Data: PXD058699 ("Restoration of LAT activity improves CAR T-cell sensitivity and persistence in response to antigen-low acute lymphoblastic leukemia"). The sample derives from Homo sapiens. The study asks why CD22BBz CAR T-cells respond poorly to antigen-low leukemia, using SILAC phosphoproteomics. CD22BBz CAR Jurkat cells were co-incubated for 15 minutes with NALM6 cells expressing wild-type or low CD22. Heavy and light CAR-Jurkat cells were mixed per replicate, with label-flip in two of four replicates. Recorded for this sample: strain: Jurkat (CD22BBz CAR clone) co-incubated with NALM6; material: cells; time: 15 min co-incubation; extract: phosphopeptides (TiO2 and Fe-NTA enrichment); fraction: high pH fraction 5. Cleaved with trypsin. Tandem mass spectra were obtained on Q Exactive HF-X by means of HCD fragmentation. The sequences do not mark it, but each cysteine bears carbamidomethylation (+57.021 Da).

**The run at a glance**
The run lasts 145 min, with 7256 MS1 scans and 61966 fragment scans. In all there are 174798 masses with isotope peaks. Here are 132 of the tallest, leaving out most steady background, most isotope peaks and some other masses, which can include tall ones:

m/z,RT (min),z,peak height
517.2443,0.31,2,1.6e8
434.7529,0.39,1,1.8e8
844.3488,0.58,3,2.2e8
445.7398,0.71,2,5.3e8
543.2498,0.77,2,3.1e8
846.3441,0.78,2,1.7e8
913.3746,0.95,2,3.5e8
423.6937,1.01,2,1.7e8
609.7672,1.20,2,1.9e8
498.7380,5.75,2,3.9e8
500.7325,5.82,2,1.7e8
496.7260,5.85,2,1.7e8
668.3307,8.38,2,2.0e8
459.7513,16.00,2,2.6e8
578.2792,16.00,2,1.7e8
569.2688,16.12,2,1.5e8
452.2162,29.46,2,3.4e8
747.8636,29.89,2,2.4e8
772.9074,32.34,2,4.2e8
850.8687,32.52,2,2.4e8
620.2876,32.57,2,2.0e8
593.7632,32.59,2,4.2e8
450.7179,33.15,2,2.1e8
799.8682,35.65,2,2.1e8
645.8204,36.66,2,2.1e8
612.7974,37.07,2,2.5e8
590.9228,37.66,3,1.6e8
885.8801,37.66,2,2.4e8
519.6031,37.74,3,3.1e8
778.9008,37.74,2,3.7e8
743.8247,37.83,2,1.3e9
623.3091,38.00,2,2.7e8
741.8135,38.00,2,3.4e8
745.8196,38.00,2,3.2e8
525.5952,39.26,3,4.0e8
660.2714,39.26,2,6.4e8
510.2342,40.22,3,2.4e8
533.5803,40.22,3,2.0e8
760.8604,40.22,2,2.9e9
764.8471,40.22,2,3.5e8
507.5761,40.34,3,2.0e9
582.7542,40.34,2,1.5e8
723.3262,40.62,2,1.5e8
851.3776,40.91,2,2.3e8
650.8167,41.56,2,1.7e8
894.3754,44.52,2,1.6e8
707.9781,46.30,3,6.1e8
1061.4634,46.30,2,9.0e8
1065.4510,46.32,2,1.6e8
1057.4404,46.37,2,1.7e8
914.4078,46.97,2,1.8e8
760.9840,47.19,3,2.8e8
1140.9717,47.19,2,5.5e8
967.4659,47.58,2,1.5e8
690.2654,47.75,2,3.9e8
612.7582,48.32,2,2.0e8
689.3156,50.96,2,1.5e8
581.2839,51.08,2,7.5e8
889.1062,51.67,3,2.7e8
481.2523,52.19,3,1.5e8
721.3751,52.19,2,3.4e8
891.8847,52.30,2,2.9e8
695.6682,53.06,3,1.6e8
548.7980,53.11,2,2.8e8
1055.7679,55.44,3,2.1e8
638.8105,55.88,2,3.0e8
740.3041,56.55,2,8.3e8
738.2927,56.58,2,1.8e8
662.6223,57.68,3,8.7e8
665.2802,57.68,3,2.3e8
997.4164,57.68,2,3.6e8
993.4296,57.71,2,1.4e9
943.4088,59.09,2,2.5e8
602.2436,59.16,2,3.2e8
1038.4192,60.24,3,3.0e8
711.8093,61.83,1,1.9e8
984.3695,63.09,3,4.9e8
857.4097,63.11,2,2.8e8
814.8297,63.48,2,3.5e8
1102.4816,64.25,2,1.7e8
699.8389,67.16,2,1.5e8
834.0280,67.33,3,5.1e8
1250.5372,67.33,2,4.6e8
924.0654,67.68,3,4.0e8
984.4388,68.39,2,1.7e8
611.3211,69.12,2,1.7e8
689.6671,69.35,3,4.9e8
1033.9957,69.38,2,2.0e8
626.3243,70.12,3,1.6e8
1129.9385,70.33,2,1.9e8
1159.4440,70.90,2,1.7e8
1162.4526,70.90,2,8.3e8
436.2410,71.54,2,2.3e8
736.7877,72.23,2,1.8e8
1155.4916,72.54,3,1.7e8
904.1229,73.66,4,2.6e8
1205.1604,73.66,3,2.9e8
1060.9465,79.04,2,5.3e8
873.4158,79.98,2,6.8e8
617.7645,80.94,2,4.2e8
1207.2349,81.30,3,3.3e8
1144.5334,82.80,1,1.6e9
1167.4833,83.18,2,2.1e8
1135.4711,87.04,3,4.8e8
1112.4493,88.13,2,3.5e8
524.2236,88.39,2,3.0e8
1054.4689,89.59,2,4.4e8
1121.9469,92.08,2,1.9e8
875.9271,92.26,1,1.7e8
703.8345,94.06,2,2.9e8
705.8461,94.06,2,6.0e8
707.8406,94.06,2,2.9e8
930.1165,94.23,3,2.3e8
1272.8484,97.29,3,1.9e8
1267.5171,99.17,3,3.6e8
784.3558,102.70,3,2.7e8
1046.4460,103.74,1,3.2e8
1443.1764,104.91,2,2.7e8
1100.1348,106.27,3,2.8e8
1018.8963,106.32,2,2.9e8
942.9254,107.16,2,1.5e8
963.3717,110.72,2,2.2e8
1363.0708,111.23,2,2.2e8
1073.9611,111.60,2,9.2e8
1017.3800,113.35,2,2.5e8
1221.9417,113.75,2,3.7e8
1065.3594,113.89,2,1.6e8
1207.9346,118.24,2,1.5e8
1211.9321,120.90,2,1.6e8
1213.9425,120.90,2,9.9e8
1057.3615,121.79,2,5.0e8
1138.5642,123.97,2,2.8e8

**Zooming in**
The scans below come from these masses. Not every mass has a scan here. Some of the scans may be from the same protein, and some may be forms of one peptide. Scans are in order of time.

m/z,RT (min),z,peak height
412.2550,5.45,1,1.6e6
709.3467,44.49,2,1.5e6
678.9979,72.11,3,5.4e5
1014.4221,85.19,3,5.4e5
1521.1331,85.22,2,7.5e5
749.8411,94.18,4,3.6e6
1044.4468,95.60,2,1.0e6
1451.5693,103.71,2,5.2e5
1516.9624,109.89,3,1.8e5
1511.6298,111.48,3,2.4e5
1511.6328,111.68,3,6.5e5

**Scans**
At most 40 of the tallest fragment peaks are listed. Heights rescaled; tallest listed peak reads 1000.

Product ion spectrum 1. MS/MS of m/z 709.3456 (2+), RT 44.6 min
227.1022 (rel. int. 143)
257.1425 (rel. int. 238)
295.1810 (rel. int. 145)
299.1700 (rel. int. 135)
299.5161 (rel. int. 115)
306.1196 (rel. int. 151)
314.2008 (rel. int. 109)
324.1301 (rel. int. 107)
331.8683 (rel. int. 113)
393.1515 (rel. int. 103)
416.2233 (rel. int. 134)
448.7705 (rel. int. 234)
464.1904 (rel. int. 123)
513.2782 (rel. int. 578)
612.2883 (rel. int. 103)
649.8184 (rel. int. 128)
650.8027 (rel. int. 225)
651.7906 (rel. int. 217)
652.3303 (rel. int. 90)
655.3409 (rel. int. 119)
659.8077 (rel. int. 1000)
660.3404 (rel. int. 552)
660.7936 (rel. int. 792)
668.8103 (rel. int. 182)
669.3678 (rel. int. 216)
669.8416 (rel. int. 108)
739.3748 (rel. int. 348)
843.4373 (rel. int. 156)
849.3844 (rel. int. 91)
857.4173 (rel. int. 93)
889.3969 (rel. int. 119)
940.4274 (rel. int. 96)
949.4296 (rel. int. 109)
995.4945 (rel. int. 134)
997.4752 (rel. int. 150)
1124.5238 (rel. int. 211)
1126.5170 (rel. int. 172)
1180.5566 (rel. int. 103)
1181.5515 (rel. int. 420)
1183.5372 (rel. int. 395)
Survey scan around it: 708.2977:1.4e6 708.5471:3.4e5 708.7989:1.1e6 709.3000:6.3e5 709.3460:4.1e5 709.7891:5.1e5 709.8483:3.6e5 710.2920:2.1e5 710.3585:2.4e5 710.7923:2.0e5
Top candidate: GR[Label:13C(6)]S[Phospho]FAGNLNTYK[Label:2H(4)]
Assignment confidence: 35%
Protein: ATP-dependent 6-phosphofructokinase, platelet type (PFKP, Q01813), if the peptide is right
Peak labels: [(314.2008, "y2"), (889.3969, "b8"), (1180.5566, "y10-H2O")]

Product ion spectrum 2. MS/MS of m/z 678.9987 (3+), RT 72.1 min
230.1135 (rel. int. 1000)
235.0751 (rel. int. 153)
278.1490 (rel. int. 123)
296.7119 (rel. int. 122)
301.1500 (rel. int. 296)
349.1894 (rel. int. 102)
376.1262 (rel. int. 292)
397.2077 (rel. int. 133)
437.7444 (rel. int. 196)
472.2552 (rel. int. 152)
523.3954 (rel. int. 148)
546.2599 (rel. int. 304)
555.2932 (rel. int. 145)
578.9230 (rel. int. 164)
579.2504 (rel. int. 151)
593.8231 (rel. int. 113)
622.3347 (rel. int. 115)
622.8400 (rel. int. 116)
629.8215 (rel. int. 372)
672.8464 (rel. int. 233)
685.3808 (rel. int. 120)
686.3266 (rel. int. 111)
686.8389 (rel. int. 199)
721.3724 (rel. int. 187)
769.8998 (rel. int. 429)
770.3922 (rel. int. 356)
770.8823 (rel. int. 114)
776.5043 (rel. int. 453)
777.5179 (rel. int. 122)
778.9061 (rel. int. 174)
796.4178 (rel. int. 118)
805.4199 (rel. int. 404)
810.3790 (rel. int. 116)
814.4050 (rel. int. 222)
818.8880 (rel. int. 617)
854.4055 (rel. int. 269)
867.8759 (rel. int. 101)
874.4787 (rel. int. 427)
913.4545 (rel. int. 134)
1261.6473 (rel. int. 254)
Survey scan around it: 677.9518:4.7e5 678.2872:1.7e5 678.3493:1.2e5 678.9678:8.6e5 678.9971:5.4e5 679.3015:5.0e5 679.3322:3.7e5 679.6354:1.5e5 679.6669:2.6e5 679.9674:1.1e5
Top candidate: SM[Oxidation]GTGDTPGLEVPSS[Phospho]PLR[Label:13C(6)]K[Label:2H(4)]
Assignment confidence: 75%
Protein: Zinc finger C3HC-type protein 1 (ZC3HC1, Q86WB0), if the peptide is right
Peak labels: [(523.3954, "y4"), (874.4787, "y7"), (437.7444, "y7 2+"), (685.3808, "y12 2+"), (235.0751, "b2"), (296.7119, "y5-H3PO4 2+"), (776.5043, "y7-H3PO4")]

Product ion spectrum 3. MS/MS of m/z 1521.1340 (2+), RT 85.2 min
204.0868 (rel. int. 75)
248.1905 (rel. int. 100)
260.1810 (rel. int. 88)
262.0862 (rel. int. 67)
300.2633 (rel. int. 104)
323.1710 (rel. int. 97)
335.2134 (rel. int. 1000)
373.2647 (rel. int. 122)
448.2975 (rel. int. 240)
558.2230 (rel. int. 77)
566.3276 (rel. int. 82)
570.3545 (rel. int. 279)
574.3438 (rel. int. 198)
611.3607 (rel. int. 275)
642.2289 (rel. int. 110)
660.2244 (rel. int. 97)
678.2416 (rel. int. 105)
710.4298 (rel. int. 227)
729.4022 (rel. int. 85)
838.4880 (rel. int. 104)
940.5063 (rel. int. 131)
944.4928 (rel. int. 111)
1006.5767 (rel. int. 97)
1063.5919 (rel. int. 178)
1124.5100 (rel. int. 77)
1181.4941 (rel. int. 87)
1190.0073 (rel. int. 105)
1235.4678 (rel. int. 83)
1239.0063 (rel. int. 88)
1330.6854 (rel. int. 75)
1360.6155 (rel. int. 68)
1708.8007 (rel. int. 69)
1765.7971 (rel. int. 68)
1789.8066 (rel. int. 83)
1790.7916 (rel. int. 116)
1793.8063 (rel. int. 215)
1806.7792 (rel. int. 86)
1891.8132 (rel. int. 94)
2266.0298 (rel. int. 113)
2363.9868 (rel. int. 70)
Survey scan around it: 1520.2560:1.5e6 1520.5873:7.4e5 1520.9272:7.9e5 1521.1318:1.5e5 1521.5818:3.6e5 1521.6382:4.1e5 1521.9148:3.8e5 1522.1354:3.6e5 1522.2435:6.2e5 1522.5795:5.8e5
Top candidate: TCETGEPMEAESGDTS[Phospho]SEGPAQVYLPGR[Label:13C(6)]
Assignment confidence: 35%
Alternatives: TCETGEPMEAESGDTSS[Phospho]EGPAQVYLPGR[Label:13C(6)] [30%]; TCETGEPMEAESGDT[Phospho]SSEGPAQVYLPGR[Label:13C(6)] [15%]; TCETGEPMEAES[Phospho]GDTSSEGPAQVYLPGR[Label:13C(6)] [10%]
Protein: Glutamate-rich WD repeat-containing protein 1 (GRWD1, Q9BQ67)
Peak labels, taking the likeliest candidate: [(335.2134, "y3"), (448.2975, "y4"), (611.3607, "y5"), (710.4298, "y6"), (838.4880, "y7"), (1006.5767, "y9"), (1063.5919, "y10"), (262.0862, "b2"), (678.2416, "b6"), (1235.4678, "b11"), (2266.0298, "y22-H3PO4"), (660.2244, "b6-H2O"), (558.2230, "int. PMEAE")]

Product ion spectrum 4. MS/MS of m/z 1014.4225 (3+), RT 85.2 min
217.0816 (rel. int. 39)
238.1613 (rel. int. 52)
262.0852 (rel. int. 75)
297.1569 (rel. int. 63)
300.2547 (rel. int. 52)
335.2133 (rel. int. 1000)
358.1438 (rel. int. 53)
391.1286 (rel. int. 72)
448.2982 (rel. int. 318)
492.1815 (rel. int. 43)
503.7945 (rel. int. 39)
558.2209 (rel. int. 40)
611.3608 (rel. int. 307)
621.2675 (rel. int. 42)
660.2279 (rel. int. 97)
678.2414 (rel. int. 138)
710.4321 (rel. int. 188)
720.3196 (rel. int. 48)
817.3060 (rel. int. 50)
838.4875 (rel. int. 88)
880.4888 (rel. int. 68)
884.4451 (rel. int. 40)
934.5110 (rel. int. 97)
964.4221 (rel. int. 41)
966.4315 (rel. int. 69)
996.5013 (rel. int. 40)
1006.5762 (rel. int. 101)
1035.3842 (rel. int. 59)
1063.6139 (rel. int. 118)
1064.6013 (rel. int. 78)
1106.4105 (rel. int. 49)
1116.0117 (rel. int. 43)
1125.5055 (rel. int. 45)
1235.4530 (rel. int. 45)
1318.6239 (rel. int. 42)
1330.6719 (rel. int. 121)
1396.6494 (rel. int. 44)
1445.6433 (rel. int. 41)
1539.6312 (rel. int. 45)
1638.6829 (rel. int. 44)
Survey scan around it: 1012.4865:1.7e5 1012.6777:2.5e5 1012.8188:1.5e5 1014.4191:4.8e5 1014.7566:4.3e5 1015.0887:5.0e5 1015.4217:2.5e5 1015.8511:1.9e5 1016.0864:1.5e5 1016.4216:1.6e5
Top candidate: TCETGEPMEAESGDTSS[Phospho]EGPAQVYLPGR[Label:13C(6)]
Assignment confidence: 35%
Alternatives: TCETGEPMEAESGDTS[Phospho]SEGPAQVYLPGR[Label:13C(6)] [35%]; TCETGEPMEAES[Phospho]GDTSSEGPAQVYLPGR[Label:13C(6)] [15%]; TCETGEPMEAESGDT[Phospho]SSEGPAQVYLPGR[Label:13C(6)] [15%]
Protein: Glutamate-rich WD repeat-containing protein 1 (GRWD1, Q9BQ67)
Peak labels, taking the likeliest candidate: [(238.1613, "y2"), (335.2133, "y3"), (448.2982, "y4"), (611.3608, "y5"), (710.4321, "y6"), (838.4875, "y7"), (1006.5762, "y9"), (503.7945, "y9 2+"), (1063.6139, "y10"), (262.0852, "b2"), (391.1286, "b3"), (492.1815, "b4"), (678.2414, "b6"), (1035.3842, "b9"), (1106.4105, "b10"), (1235.4530, "b11"), (660.2279, "b6-H2O"), (217.0816, "int. ES"), (297.1569, "int. PAQ"), (358.1438, "int. EPM"), (558.2209, "int. PMEAE")]

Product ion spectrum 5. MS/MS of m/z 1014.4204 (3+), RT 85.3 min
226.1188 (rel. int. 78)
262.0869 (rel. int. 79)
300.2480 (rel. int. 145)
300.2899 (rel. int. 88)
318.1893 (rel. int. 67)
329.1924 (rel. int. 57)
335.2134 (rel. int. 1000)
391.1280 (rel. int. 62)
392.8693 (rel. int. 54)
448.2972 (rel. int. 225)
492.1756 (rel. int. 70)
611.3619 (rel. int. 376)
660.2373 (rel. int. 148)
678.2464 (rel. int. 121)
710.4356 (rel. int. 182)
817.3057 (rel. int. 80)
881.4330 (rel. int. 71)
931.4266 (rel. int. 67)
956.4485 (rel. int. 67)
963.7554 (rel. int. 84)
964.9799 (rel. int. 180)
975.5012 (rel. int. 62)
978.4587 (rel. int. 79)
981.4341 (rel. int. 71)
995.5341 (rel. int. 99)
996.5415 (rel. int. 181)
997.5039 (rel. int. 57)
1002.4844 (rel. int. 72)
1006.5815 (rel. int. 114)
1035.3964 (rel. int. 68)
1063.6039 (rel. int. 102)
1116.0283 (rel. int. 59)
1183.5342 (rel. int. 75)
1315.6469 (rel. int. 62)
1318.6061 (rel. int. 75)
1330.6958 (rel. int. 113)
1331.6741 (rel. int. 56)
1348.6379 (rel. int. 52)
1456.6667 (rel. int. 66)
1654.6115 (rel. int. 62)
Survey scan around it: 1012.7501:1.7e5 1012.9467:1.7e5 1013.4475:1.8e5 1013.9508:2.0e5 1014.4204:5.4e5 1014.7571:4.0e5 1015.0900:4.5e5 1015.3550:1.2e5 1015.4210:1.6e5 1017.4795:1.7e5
Top candidate: TCETGEPMEAESGDTSS[Phospho]EGPAQVYLPGR[Label:13C(6)]
Assignment confidence: 35%
Alternatives: TCETGEPMEAESGDTS[Phospho]SEGPAQVYLPGR[Label:13C(6)] [30%]; TCETGEPMEAES[Phospho]GDTSSEGPAQVYLPGR[Label:13C(6)] [15%]; TCETGEPMEAESGDT[Phospho]SSEGPAQVYLPGR[Label:13C(6)] [10%]
Protein: Glutamate-rich WD repeat-containing protein 1 (GRWD1, Q9BQ67)
Peak labels, taking the likeliest candidate: [(335.2134, "y3"), (448.2972, "y4"), (611.3619, "y5"), (710.4356, "y6"), (1006.5815, "y9"), (1063.6039, "y10"), (262.0869, "b2"), (391.1280, "b3"), (492.1756, "b4"), (678.2464, "b6"), (1035.3964, "b9"), (318.1893, "y3-NH3"), (660.2373, "b6-H2O"), (226.1188, "int. GPA")]

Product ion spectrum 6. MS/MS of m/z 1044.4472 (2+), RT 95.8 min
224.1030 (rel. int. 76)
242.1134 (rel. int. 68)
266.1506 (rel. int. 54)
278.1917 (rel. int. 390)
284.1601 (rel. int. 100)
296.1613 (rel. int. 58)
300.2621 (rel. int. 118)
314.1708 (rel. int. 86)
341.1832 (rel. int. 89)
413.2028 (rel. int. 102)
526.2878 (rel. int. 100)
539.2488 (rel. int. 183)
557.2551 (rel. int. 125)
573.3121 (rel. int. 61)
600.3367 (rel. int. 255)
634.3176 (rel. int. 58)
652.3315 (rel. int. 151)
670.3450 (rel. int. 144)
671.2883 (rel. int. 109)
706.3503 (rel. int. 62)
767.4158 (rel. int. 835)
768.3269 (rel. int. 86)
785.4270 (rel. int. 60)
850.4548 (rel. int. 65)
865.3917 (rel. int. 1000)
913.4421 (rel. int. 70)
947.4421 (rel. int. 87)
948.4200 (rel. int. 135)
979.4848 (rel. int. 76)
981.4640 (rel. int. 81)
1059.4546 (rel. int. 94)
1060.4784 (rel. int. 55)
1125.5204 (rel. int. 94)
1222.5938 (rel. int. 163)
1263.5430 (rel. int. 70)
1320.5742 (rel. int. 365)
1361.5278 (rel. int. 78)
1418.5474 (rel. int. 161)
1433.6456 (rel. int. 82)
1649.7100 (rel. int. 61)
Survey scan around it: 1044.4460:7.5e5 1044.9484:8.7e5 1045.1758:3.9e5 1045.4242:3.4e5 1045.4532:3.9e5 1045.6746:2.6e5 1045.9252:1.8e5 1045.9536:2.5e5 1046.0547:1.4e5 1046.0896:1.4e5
Top candidate: GSPVSEIGWET[Phospho]PPPES[Phospho]PR[Label:13C(6)]
Assignment confidence: 99%
Protein: Beta-1-syntrophin (SNTB1, Q13884)
Peak labels: [(278.1917, "y2"), (671.2883, "y5"), (768.3269, "y6"), (865.3917, "y7"), (1361.5278, "y10"), (1418.5474, "y11"), (242.1134, "b3"), (341.1832, "b4"), (557.2551, "b6"), (670.3450, "b7"), (913.4421, "b9"), (573.3121, "y5-H3PO4"), (767.4158, "y7-H3PO4"), (948.4200, "y8-H3PO4"), (1263.5430, "y10-H3PO4"), (1433.6456, "y12-H3PO4"), (1649.7100, "y14-H3PO4"), (224.1030, "b3-H2O"), (539.2488, "b6-H2O"), (652.3315, "b7-H2O"), (1125.5204, "b11-H3PO4"), (266.1506, "int. SPV-H2O"), (284.1601, "int. SPV"), (413.2028, "int. PVSE"), (526.2878, "int. PVSEI")]

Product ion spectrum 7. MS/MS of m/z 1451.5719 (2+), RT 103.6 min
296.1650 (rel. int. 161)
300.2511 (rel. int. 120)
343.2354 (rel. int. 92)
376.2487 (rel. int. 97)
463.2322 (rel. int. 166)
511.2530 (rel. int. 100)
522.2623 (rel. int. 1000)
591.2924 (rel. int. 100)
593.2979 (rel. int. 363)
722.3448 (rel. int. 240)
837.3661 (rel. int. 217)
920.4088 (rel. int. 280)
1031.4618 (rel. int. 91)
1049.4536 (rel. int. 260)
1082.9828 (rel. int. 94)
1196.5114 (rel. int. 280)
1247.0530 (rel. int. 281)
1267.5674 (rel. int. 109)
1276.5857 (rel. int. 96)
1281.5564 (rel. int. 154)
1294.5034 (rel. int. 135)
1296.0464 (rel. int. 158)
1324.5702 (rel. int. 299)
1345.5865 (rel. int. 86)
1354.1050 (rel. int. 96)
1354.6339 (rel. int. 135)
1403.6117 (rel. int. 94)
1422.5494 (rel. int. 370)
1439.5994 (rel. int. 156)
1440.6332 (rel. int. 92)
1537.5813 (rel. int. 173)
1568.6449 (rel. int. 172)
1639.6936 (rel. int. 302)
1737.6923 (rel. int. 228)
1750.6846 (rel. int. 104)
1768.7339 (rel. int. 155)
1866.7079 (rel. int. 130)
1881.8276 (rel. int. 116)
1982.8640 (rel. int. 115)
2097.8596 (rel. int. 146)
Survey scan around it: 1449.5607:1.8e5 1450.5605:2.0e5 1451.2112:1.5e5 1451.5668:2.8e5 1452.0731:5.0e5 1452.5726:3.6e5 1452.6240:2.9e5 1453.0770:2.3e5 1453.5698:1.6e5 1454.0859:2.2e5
Top candidate: GSS[Phospho]PGIQDTLEAEDGAFET[Phospho]DEAPEDR[Label:13C(6)]
Assignment confidence: 85%
Alternatives: GS[Phospho]SPGIQDTLEAEDGAFET[Phospho]DEAPEDR[Label:13C(6)] [15%]
Protein: WD repeat-containing protein 3 (WDR3, Q9UNX4)
Peak labels, taking the likeliest candidate: [(296.1650, "y2"), (522.2623, "y4"), (593.2979, "y5"), (722.3448, "y6"), (837.3661, "y7"), (1294.5034, "y10"), (1422.5494, "y12"), (1737.6923, "y15"), (1866.7079, "y16"), (1296.0464, "y23 2+"), (1537.5813, "b15"), (920.4088, "y8-H3PO4"), (1049.4536, "y9-H3PO4"), (1196.5114, "y10-H3PO4"), (1324.5702, "y12-H3PO4"), (1439.5994, "y13-H3PO4"), (1568.6449, "y14-H3PO4"), (1639.6936, "y15-H3PO4"), (1768.7339, "y16-H3PO4"), (1881.8276, "y17-H3PO4"), (1982.8640, "y18-H3PO4"), (2097.8596, "y19-H3PO4"), (1247.0530, "y23-H3PO4 2+"), (1267.5674, "b13-H3PO4"), (511.2530, "int. PGIQD")]

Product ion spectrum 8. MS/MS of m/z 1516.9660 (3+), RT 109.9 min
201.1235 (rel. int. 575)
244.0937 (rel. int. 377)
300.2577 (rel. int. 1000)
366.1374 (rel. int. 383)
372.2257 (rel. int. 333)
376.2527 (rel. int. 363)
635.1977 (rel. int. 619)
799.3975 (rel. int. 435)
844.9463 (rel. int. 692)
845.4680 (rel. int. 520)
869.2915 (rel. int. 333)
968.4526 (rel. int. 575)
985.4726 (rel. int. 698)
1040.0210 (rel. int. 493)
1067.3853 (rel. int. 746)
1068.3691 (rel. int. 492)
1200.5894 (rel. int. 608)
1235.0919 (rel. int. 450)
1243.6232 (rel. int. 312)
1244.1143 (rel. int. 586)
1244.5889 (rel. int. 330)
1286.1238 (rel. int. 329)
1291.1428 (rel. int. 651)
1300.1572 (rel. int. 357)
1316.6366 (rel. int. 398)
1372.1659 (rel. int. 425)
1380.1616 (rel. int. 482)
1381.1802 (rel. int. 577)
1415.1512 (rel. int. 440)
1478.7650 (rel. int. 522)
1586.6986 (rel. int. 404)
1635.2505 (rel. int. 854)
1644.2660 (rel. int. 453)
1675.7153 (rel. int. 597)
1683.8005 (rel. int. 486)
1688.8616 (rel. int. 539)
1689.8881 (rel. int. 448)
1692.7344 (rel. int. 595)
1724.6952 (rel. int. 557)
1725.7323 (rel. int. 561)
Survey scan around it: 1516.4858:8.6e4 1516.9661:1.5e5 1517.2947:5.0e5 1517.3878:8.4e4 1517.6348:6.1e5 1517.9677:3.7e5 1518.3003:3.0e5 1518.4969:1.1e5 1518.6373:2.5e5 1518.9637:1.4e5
Top candidate: SLLQENNWPPHR[Label:13C(6)]PIPEYGTYSLCSSQS[Phospho]SS[Phospho]PTEM[Oxidation]DENES
Assignment confidence: 20%
Alternatives: SLLQENNWPPHR[Label:13C(6)]PIPEYGTYSLCSS[Phospho]QSSS[Phospho]PTEM[Oxidation]DENES [20%]; SLLQENNWPPHR[Label:13C(6)]PIPEYGTYSLCS[Phospho]SQSSS[Phospho]PTEM[Oxidation]DENES [15%]; SLLQENNWPPHR[Label:13C(6)]PIPEYGTYSLCSSQSS[Phospho]S[Phospho]PTEM[Oxidation]DENES [10%]
Protein: TRAF-interacting protein with FHA domain-containing protein A (TIFA, Q96CG3), if the peptide is right
Peak labels, taking the likeliest candidate: [(869.2915, "y7"), (1067.3853, "y9"), (201.1235, "b2"), (799.3975, "b7"), (985.4726, "b8"), (1316.6366, "b11"), (1478.7650, "b12"), (844.9463, "b14 2+"), (1243.6232, "b21 2+"), (1300.1572, "b22 2+"), (1380.1616, "b23 2+"), (968.4526, "b8-NH3"), (1235.0919, "b21-NH3 2+"), (1291.1428, "b22-H2O 2+"), (1692.7344, "b29-H3PO4 2+"), (244.0937, "int. EN"), (1244.1143, "b21 2+ isotope")]

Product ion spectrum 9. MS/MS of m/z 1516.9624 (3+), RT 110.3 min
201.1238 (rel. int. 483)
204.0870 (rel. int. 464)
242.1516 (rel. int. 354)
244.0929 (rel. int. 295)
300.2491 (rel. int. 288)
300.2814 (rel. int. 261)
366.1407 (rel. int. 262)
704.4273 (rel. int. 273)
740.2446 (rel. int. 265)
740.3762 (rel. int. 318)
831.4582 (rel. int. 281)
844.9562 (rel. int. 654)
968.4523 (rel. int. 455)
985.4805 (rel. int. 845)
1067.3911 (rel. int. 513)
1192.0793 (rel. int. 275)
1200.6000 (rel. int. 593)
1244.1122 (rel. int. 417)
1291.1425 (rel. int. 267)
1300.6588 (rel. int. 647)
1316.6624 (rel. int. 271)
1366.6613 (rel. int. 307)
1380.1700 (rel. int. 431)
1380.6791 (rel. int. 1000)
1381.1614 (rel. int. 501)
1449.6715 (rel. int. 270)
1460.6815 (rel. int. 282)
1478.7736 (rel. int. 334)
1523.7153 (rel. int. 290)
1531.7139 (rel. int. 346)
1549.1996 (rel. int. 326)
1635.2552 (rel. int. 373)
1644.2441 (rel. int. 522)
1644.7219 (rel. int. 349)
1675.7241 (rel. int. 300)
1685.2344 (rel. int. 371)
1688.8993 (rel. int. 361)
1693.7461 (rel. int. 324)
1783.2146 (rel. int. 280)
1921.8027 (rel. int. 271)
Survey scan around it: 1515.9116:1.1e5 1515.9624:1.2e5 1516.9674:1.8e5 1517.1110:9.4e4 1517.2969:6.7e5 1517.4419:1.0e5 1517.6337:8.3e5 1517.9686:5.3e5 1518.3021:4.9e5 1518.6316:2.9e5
Top candidate: SLLQENNWPPHR[Label:13C(6)]PIPEYGTYSLCSSQS[Phospho]SS[Phospho]PTEM[Oxidation]DENES
Assignment confidence: 10%
Alternatives: SLLQENNWPPHR[Label:13C(6)]PIPEYGTYSLCS[Phospho]SQSSS[Phospho]PTEM[Oxidation]DENES [10%]; SLLQENNWPPHR[Label:13C(6)]PIPEYGTYSLCSS[Phospho]QSSS[Phospho]PTEM[Oxidation]DENES [5%]; SLLQENNWPPHR[Label:13C(6)]PIPEYGTYSLCSSQSS[Phospho]S[Phospho]PTEM[Oxidation]DENES [5%]
Protein: TRAF-interacting protein with FHA domain-containing protein A (TIFA, Q96CG3), if the peptide is right
Peak labels, taking the likeliest candidate: [(740.2446, "y6"), (1067.3911, "y9"), (201.1238, "b2"), (985.4805, "b8"), (1316.6624, "b11"), (1478.7736, "b12"), (1688.8993, "b14"), (844.9562, "b14 2+"), (1380.1700, "b23 2+"), (968.4523, "b8-NH3"), (1291.1425, "b22-H2O 2+"), (1380.6791, "b23 2+ isotope")]

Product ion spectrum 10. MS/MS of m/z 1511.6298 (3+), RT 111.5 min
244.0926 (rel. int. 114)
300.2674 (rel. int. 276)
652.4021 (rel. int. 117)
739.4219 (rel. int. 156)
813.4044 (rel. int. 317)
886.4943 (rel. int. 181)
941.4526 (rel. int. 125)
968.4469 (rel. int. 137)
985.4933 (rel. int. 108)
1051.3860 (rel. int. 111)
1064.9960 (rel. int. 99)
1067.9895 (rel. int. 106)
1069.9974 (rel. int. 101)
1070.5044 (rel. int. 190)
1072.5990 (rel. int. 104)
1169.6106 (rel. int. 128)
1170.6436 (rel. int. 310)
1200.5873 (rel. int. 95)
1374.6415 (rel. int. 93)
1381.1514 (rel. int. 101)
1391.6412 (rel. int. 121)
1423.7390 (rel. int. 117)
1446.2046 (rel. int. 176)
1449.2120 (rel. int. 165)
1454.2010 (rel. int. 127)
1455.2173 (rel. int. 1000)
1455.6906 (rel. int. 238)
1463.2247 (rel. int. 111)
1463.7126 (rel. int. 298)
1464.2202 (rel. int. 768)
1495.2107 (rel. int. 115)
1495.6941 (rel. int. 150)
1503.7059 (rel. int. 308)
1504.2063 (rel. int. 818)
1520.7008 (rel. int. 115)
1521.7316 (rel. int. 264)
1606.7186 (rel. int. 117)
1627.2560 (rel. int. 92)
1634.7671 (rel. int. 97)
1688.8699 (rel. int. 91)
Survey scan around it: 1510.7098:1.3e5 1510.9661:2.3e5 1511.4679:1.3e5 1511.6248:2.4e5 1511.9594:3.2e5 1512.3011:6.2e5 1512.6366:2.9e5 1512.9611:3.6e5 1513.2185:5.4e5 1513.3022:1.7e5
Top candidate: no reliable match

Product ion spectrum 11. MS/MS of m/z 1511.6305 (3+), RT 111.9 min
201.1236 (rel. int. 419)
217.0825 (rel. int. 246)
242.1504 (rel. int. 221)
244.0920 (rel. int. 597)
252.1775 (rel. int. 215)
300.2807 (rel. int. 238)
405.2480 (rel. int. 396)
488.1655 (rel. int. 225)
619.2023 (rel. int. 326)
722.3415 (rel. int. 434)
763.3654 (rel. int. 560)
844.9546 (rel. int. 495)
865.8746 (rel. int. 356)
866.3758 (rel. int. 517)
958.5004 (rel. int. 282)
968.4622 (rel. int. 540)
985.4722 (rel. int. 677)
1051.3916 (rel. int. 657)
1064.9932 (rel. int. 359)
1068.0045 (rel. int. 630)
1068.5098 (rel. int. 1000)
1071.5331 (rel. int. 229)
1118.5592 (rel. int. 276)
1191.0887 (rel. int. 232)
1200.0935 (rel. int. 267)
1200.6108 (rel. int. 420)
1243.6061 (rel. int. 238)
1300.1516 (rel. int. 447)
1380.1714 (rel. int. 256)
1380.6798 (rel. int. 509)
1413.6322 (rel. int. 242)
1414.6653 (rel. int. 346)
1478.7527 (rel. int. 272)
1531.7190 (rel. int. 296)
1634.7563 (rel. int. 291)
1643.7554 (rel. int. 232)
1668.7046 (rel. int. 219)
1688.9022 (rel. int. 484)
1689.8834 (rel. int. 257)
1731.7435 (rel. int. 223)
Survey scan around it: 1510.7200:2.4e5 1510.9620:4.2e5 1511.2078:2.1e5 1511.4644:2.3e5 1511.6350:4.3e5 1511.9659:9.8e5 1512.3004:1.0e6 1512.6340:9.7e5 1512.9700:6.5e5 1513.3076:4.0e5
Top candidate: SLLQENNWPPHR[Label:13C(6)]PIPEYGTYSLCSSQS[Phospho]SS[Phospho]PTEMDENES
Assignment confidence: 15%
Alternatives: SLLQENNWPPHR[Label:13C(6)]PIPEYGTYSLCS[Phospho]SQSSS[Phospho]PTEMDENES [15%]; SLLQENNWPPHR[Label:13C(6)]PIPEYGTYSLCSS[Phospho]QSSS[Phospho]PTEMDENES [15%]; SLLQENNWPPHR[Label:13C(6)]PIPEYGTYSLCSSQSS[Phospho]S[Phospho]PTEMDENES [10%]
Protein: TRAF-interacting protein with FHA domain-containing protein A (TIFA, Q96CG3), if the peptide is right
Peak labels, taking the likeliest candidate: [(1051.3916, "y9"), (201.1236, "b2"), (985.4722, "b8"), (1478.7527, "b12"), (1688.9022, "b14"), (844.9546, "b14 2+"), (1118.5592, "b19 2+"), (1200.0935, "b20 2+"), (1243.6061, "b21 2+"), (1300.1516, "b22 2+"), (1380.1714, "b23 2+"), (217.0825, "y2-H2O"), (968.4622, "b8-NH3"), (1191.0887, "b20-H2O 2+"), (1414.6653, "b24-H2O 2+"), (488.1655, "int. DENE"), (1380.6798, "b23 2+ isotope")]

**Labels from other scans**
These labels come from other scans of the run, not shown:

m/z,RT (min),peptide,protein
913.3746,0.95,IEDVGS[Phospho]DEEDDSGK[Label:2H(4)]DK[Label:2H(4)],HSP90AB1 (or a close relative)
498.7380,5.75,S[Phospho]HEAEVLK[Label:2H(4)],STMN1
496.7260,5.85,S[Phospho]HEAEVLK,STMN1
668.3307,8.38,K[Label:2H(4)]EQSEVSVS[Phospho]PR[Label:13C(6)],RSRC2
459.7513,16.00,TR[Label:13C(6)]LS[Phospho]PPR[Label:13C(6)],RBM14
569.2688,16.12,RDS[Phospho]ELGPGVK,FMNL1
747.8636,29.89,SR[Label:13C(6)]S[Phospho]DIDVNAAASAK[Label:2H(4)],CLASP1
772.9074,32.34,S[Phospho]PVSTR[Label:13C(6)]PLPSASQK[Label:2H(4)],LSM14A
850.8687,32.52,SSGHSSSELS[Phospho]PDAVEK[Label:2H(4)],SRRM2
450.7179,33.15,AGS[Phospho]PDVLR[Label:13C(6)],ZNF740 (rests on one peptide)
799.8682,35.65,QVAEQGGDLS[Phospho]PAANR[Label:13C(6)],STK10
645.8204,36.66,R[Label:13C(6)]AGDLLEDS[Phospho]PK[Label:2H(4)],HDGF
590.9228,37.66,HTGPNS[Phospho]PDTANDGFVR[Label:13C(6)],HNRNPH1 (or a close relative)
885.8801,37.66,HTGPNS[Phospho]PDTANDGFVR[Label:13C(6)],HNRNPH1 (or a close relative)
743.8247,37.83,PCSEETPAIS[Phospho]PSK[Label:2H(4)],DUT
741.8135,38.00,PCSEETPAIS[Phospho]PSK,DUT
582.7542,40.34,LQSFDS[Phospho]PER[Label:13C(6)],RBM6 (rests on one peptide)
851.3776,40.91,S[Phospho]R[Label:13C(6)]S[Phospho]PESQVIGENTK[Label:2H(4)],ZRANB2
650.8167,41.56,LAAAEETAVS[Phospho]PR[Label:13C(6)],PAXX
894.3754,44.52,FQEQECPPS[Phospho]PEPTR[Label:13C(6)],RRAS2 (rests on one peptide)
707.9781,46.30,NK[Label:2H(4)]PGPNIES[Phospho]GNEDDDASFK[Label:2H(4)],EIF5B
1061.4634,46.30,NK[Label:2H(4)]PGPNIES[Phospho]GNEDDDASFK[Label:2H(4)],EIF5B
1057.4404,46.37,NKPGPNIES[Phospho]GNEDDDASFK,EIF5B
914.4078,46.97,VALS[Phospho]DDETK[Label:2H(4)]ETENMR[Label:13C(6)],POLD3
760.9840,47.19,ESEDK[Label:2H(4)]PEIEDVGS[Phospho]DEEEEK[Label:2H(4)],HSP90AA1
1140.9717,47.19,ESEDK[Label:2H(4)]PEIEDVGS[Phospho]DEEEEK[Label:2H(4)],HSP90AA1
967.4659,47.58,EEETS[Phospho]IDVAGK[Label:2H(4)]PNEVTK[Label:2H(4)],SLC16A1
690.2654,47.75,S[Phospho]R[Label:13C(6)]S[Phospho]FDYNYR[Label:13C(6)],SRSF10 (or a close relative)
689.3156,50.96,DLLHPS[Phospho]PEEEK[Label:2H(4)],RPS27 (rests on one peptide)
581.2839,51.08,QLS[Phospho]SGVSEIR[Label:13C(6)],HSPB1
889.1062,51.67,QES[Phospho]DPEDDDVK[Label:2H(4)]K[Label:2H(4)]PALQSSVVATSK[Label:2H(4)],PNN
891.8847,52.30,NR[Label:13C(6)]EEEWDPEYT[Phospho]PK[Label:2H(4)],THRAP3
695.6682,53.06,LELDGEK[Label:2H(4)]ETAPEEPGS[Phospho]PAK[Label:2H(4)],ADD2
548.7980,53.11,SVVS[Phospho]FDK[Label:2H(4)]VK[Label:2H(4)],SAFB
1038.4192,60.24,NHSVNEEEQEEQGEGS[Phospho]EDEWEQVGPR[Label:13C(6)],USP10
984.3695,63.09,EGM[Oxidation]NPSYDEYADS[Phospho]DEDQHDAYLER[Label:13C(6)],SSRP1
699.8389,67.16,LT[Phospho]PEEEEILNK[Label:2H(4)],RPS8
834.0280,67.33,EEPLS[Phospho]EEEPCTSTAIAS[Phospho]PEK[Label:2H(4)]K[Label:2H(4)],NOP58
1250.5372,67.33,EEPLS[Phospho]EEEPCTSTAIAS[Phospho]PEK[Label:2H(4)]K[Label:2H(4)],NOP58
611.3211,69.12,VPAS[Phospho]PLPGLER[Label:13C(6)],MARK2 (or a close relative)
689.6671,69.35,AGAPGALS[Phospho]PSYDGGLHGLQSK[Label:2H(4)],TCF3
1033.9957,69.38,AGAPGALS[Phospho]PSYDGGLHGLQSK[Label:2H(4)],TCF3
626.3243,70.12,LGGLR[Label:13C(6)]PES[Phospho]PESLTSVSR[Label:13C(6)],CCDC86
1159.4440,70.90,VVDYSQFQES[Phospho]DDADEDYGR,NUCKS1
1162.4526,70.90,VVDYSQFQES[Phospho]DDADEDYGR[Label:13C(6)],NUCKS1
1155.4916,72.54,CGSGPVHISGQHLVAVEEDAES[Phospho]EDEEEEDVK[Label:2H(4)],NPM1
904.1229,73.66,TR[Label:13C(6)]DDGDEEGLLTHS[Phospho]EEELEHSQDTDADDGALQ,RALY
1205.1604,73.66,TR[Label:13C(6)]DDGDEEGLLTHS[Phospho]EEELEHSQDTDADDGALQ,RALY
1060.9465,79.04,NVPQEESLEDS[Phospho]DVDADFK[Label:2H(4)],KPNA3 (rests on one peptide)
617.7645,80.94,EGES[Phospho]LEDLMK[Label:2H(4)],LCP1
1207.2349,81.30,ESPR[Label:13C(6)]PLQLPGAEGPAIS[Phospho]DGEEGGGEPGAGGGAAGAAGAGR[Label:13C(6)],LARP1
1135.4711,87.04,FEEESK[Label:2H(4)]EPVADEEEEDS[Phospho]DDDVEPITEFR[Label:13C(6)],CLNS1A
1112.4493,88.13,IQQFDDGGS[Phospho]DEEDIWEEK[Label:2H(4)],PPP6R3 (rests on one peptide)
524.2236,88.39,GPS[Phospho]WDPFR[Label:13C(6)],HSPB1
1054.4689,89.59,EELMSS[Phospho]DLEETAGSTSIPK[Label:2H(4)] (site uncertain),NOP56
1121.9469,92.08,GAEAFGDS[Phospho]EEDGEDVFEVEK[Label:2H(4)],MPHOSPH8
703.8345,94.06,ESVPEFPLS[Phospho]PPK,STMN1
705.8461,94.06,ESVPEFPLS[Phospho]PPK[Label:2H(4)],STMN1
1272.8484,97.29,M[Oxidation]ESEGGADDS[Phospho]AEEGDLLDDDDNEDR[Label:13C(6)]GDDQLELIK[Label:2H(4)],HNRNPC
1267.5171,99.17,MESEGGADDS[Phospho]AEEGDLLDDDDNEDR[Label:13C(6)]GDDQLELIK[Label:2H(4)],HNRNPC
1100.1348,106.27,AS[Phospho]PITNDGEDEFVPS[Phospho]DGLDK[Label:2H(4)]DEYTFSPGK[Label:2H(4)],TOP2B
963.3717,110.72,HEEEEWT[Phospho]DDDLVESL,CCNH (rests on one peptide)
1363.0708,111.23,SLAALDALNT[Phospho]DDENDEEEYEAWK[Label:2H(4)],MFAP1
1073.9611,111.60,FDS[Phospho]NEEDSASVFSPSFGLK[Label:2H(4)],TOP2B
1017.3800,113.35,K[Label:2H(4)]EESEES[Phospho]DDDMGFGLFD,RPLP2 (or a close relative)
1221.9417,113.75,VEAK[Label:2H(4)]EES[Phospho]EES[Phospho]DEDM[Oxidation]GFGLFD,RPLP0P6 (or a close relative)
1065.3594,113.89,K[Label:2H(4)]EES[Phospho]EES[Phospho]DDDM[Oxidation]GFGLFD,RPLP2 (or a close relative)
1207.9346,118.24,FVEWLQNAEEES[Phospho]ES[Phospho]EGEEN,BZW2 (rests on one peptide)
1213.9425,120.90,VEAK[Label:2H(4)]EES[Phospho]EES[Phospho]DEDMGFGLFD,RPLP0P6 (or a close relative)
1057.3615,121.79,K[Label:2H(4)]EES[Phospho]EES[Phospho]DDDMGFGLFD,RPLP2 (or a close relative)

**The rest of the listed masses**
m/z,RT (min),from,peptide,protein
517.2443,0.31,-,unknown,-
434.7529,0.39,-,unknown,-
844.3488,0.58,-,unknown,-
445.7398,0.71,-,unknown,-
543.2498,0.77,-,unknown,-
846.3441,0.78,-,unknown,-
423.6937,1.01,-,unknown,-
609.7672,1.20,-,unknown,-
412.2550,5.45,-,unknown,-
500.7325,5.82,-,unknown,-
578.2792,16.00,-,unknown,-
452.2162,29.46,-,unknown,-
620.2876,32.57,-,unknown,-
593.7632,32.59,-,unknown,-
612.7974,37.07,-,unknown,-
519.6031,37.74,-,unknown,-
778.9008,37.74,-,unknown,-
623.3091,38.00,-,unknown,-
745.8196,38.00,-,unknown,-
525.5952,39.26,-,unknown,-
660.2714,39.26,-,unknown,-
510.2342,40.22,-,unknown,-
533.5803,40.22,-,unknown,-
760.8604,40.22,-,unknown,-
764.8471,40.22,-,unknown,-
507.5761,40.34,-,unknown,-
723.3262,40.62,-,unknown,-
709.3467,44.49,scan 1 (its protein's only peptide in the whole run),GR[Label:13C(6)]S[Phospho]FAGNLNTYK[Label:2H(4)] (only a guess),"PFKP, if the peptide is right (rests on one peptide)"
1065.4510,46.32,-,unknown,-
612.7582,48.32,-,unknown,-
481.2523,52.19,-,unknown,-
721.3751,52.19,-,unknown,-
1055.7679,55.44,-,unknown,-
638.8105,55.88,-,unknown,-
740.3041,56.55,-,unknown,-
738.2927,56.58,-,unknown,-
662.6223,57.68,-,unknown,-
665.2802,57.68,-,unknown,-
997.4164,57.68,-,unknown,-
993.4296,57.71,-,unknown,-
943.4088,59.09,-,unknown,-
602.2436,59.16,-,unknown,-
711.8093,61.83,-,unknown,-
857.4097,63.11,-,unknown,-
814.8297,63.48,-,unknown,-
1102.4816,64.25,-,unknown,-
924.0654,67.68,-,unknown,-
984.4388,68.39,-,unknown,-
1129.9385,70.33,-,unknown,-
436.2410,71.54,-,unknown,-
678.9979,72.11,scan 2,SM[Oxidation]GTGDTPGLEVPSS[Phospho]PLR[Label:13C(6)]K[Label:2H(4)] (uncertain),"ZC3HC1, if the peptide is right"
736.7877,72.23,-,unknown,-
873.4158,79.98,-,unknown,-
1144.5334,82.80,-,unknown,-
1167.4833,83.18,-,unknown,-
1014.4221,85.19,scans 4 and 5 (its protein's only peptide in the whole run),TCETGEPMEAESGDTSS[Phospho]EGPAQVYLPGR[Label:13C(6)] (site uncertain),GRWD1 (rests on one peptide)
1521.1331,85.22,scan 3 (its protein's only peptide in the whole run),TCETGEPMEAESGDTS[Phospho]SEGPAQVYLPGR[Label:13C(6)] (site uncertain),GRWD1 (rests on one peptide)
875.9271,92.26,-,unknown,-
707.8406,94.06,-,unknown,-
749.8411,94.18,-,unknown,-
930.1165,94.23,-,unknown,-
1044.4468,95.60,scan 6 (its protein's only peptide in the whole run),GSPVSEIGWET[Phospho]PPPES[Phospho]PR[Label:13C(6)],SNTB1 (rests on one peptide)
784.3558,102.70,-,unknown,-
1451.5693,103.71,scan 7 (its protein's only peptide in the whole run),GSS[Phospho]PGIQDTLEAEDGAFET[Phospho]DEAPEDR[Label:13C(6)] (site uncertain),WDR3 (rests on one peptide)
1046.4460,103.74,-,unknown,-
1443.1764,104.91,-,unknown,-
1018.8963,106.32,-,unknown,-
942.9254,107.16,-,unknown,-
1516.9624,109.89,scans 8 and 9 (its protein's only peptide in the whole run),SLLQENNWPPHR[Label:13C(6)]PIPEYGTYSLCSSQS[Phospho]SS[Phospho]PTEM[Oxidation]DENES (only a guess),"TIFA, if the peptide is right (rests on one peptide)"
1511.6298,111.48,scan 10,unknown,-
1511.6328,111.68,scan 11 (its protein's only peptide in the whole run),SLLQENNWPPHR[Label:13C(6)]PIPEYGTYSLCSSQS[Phospho]SS[Phospho]PTEMDENES (only a guess),"TIFA, if the peptide is right (rests on one peptide)"
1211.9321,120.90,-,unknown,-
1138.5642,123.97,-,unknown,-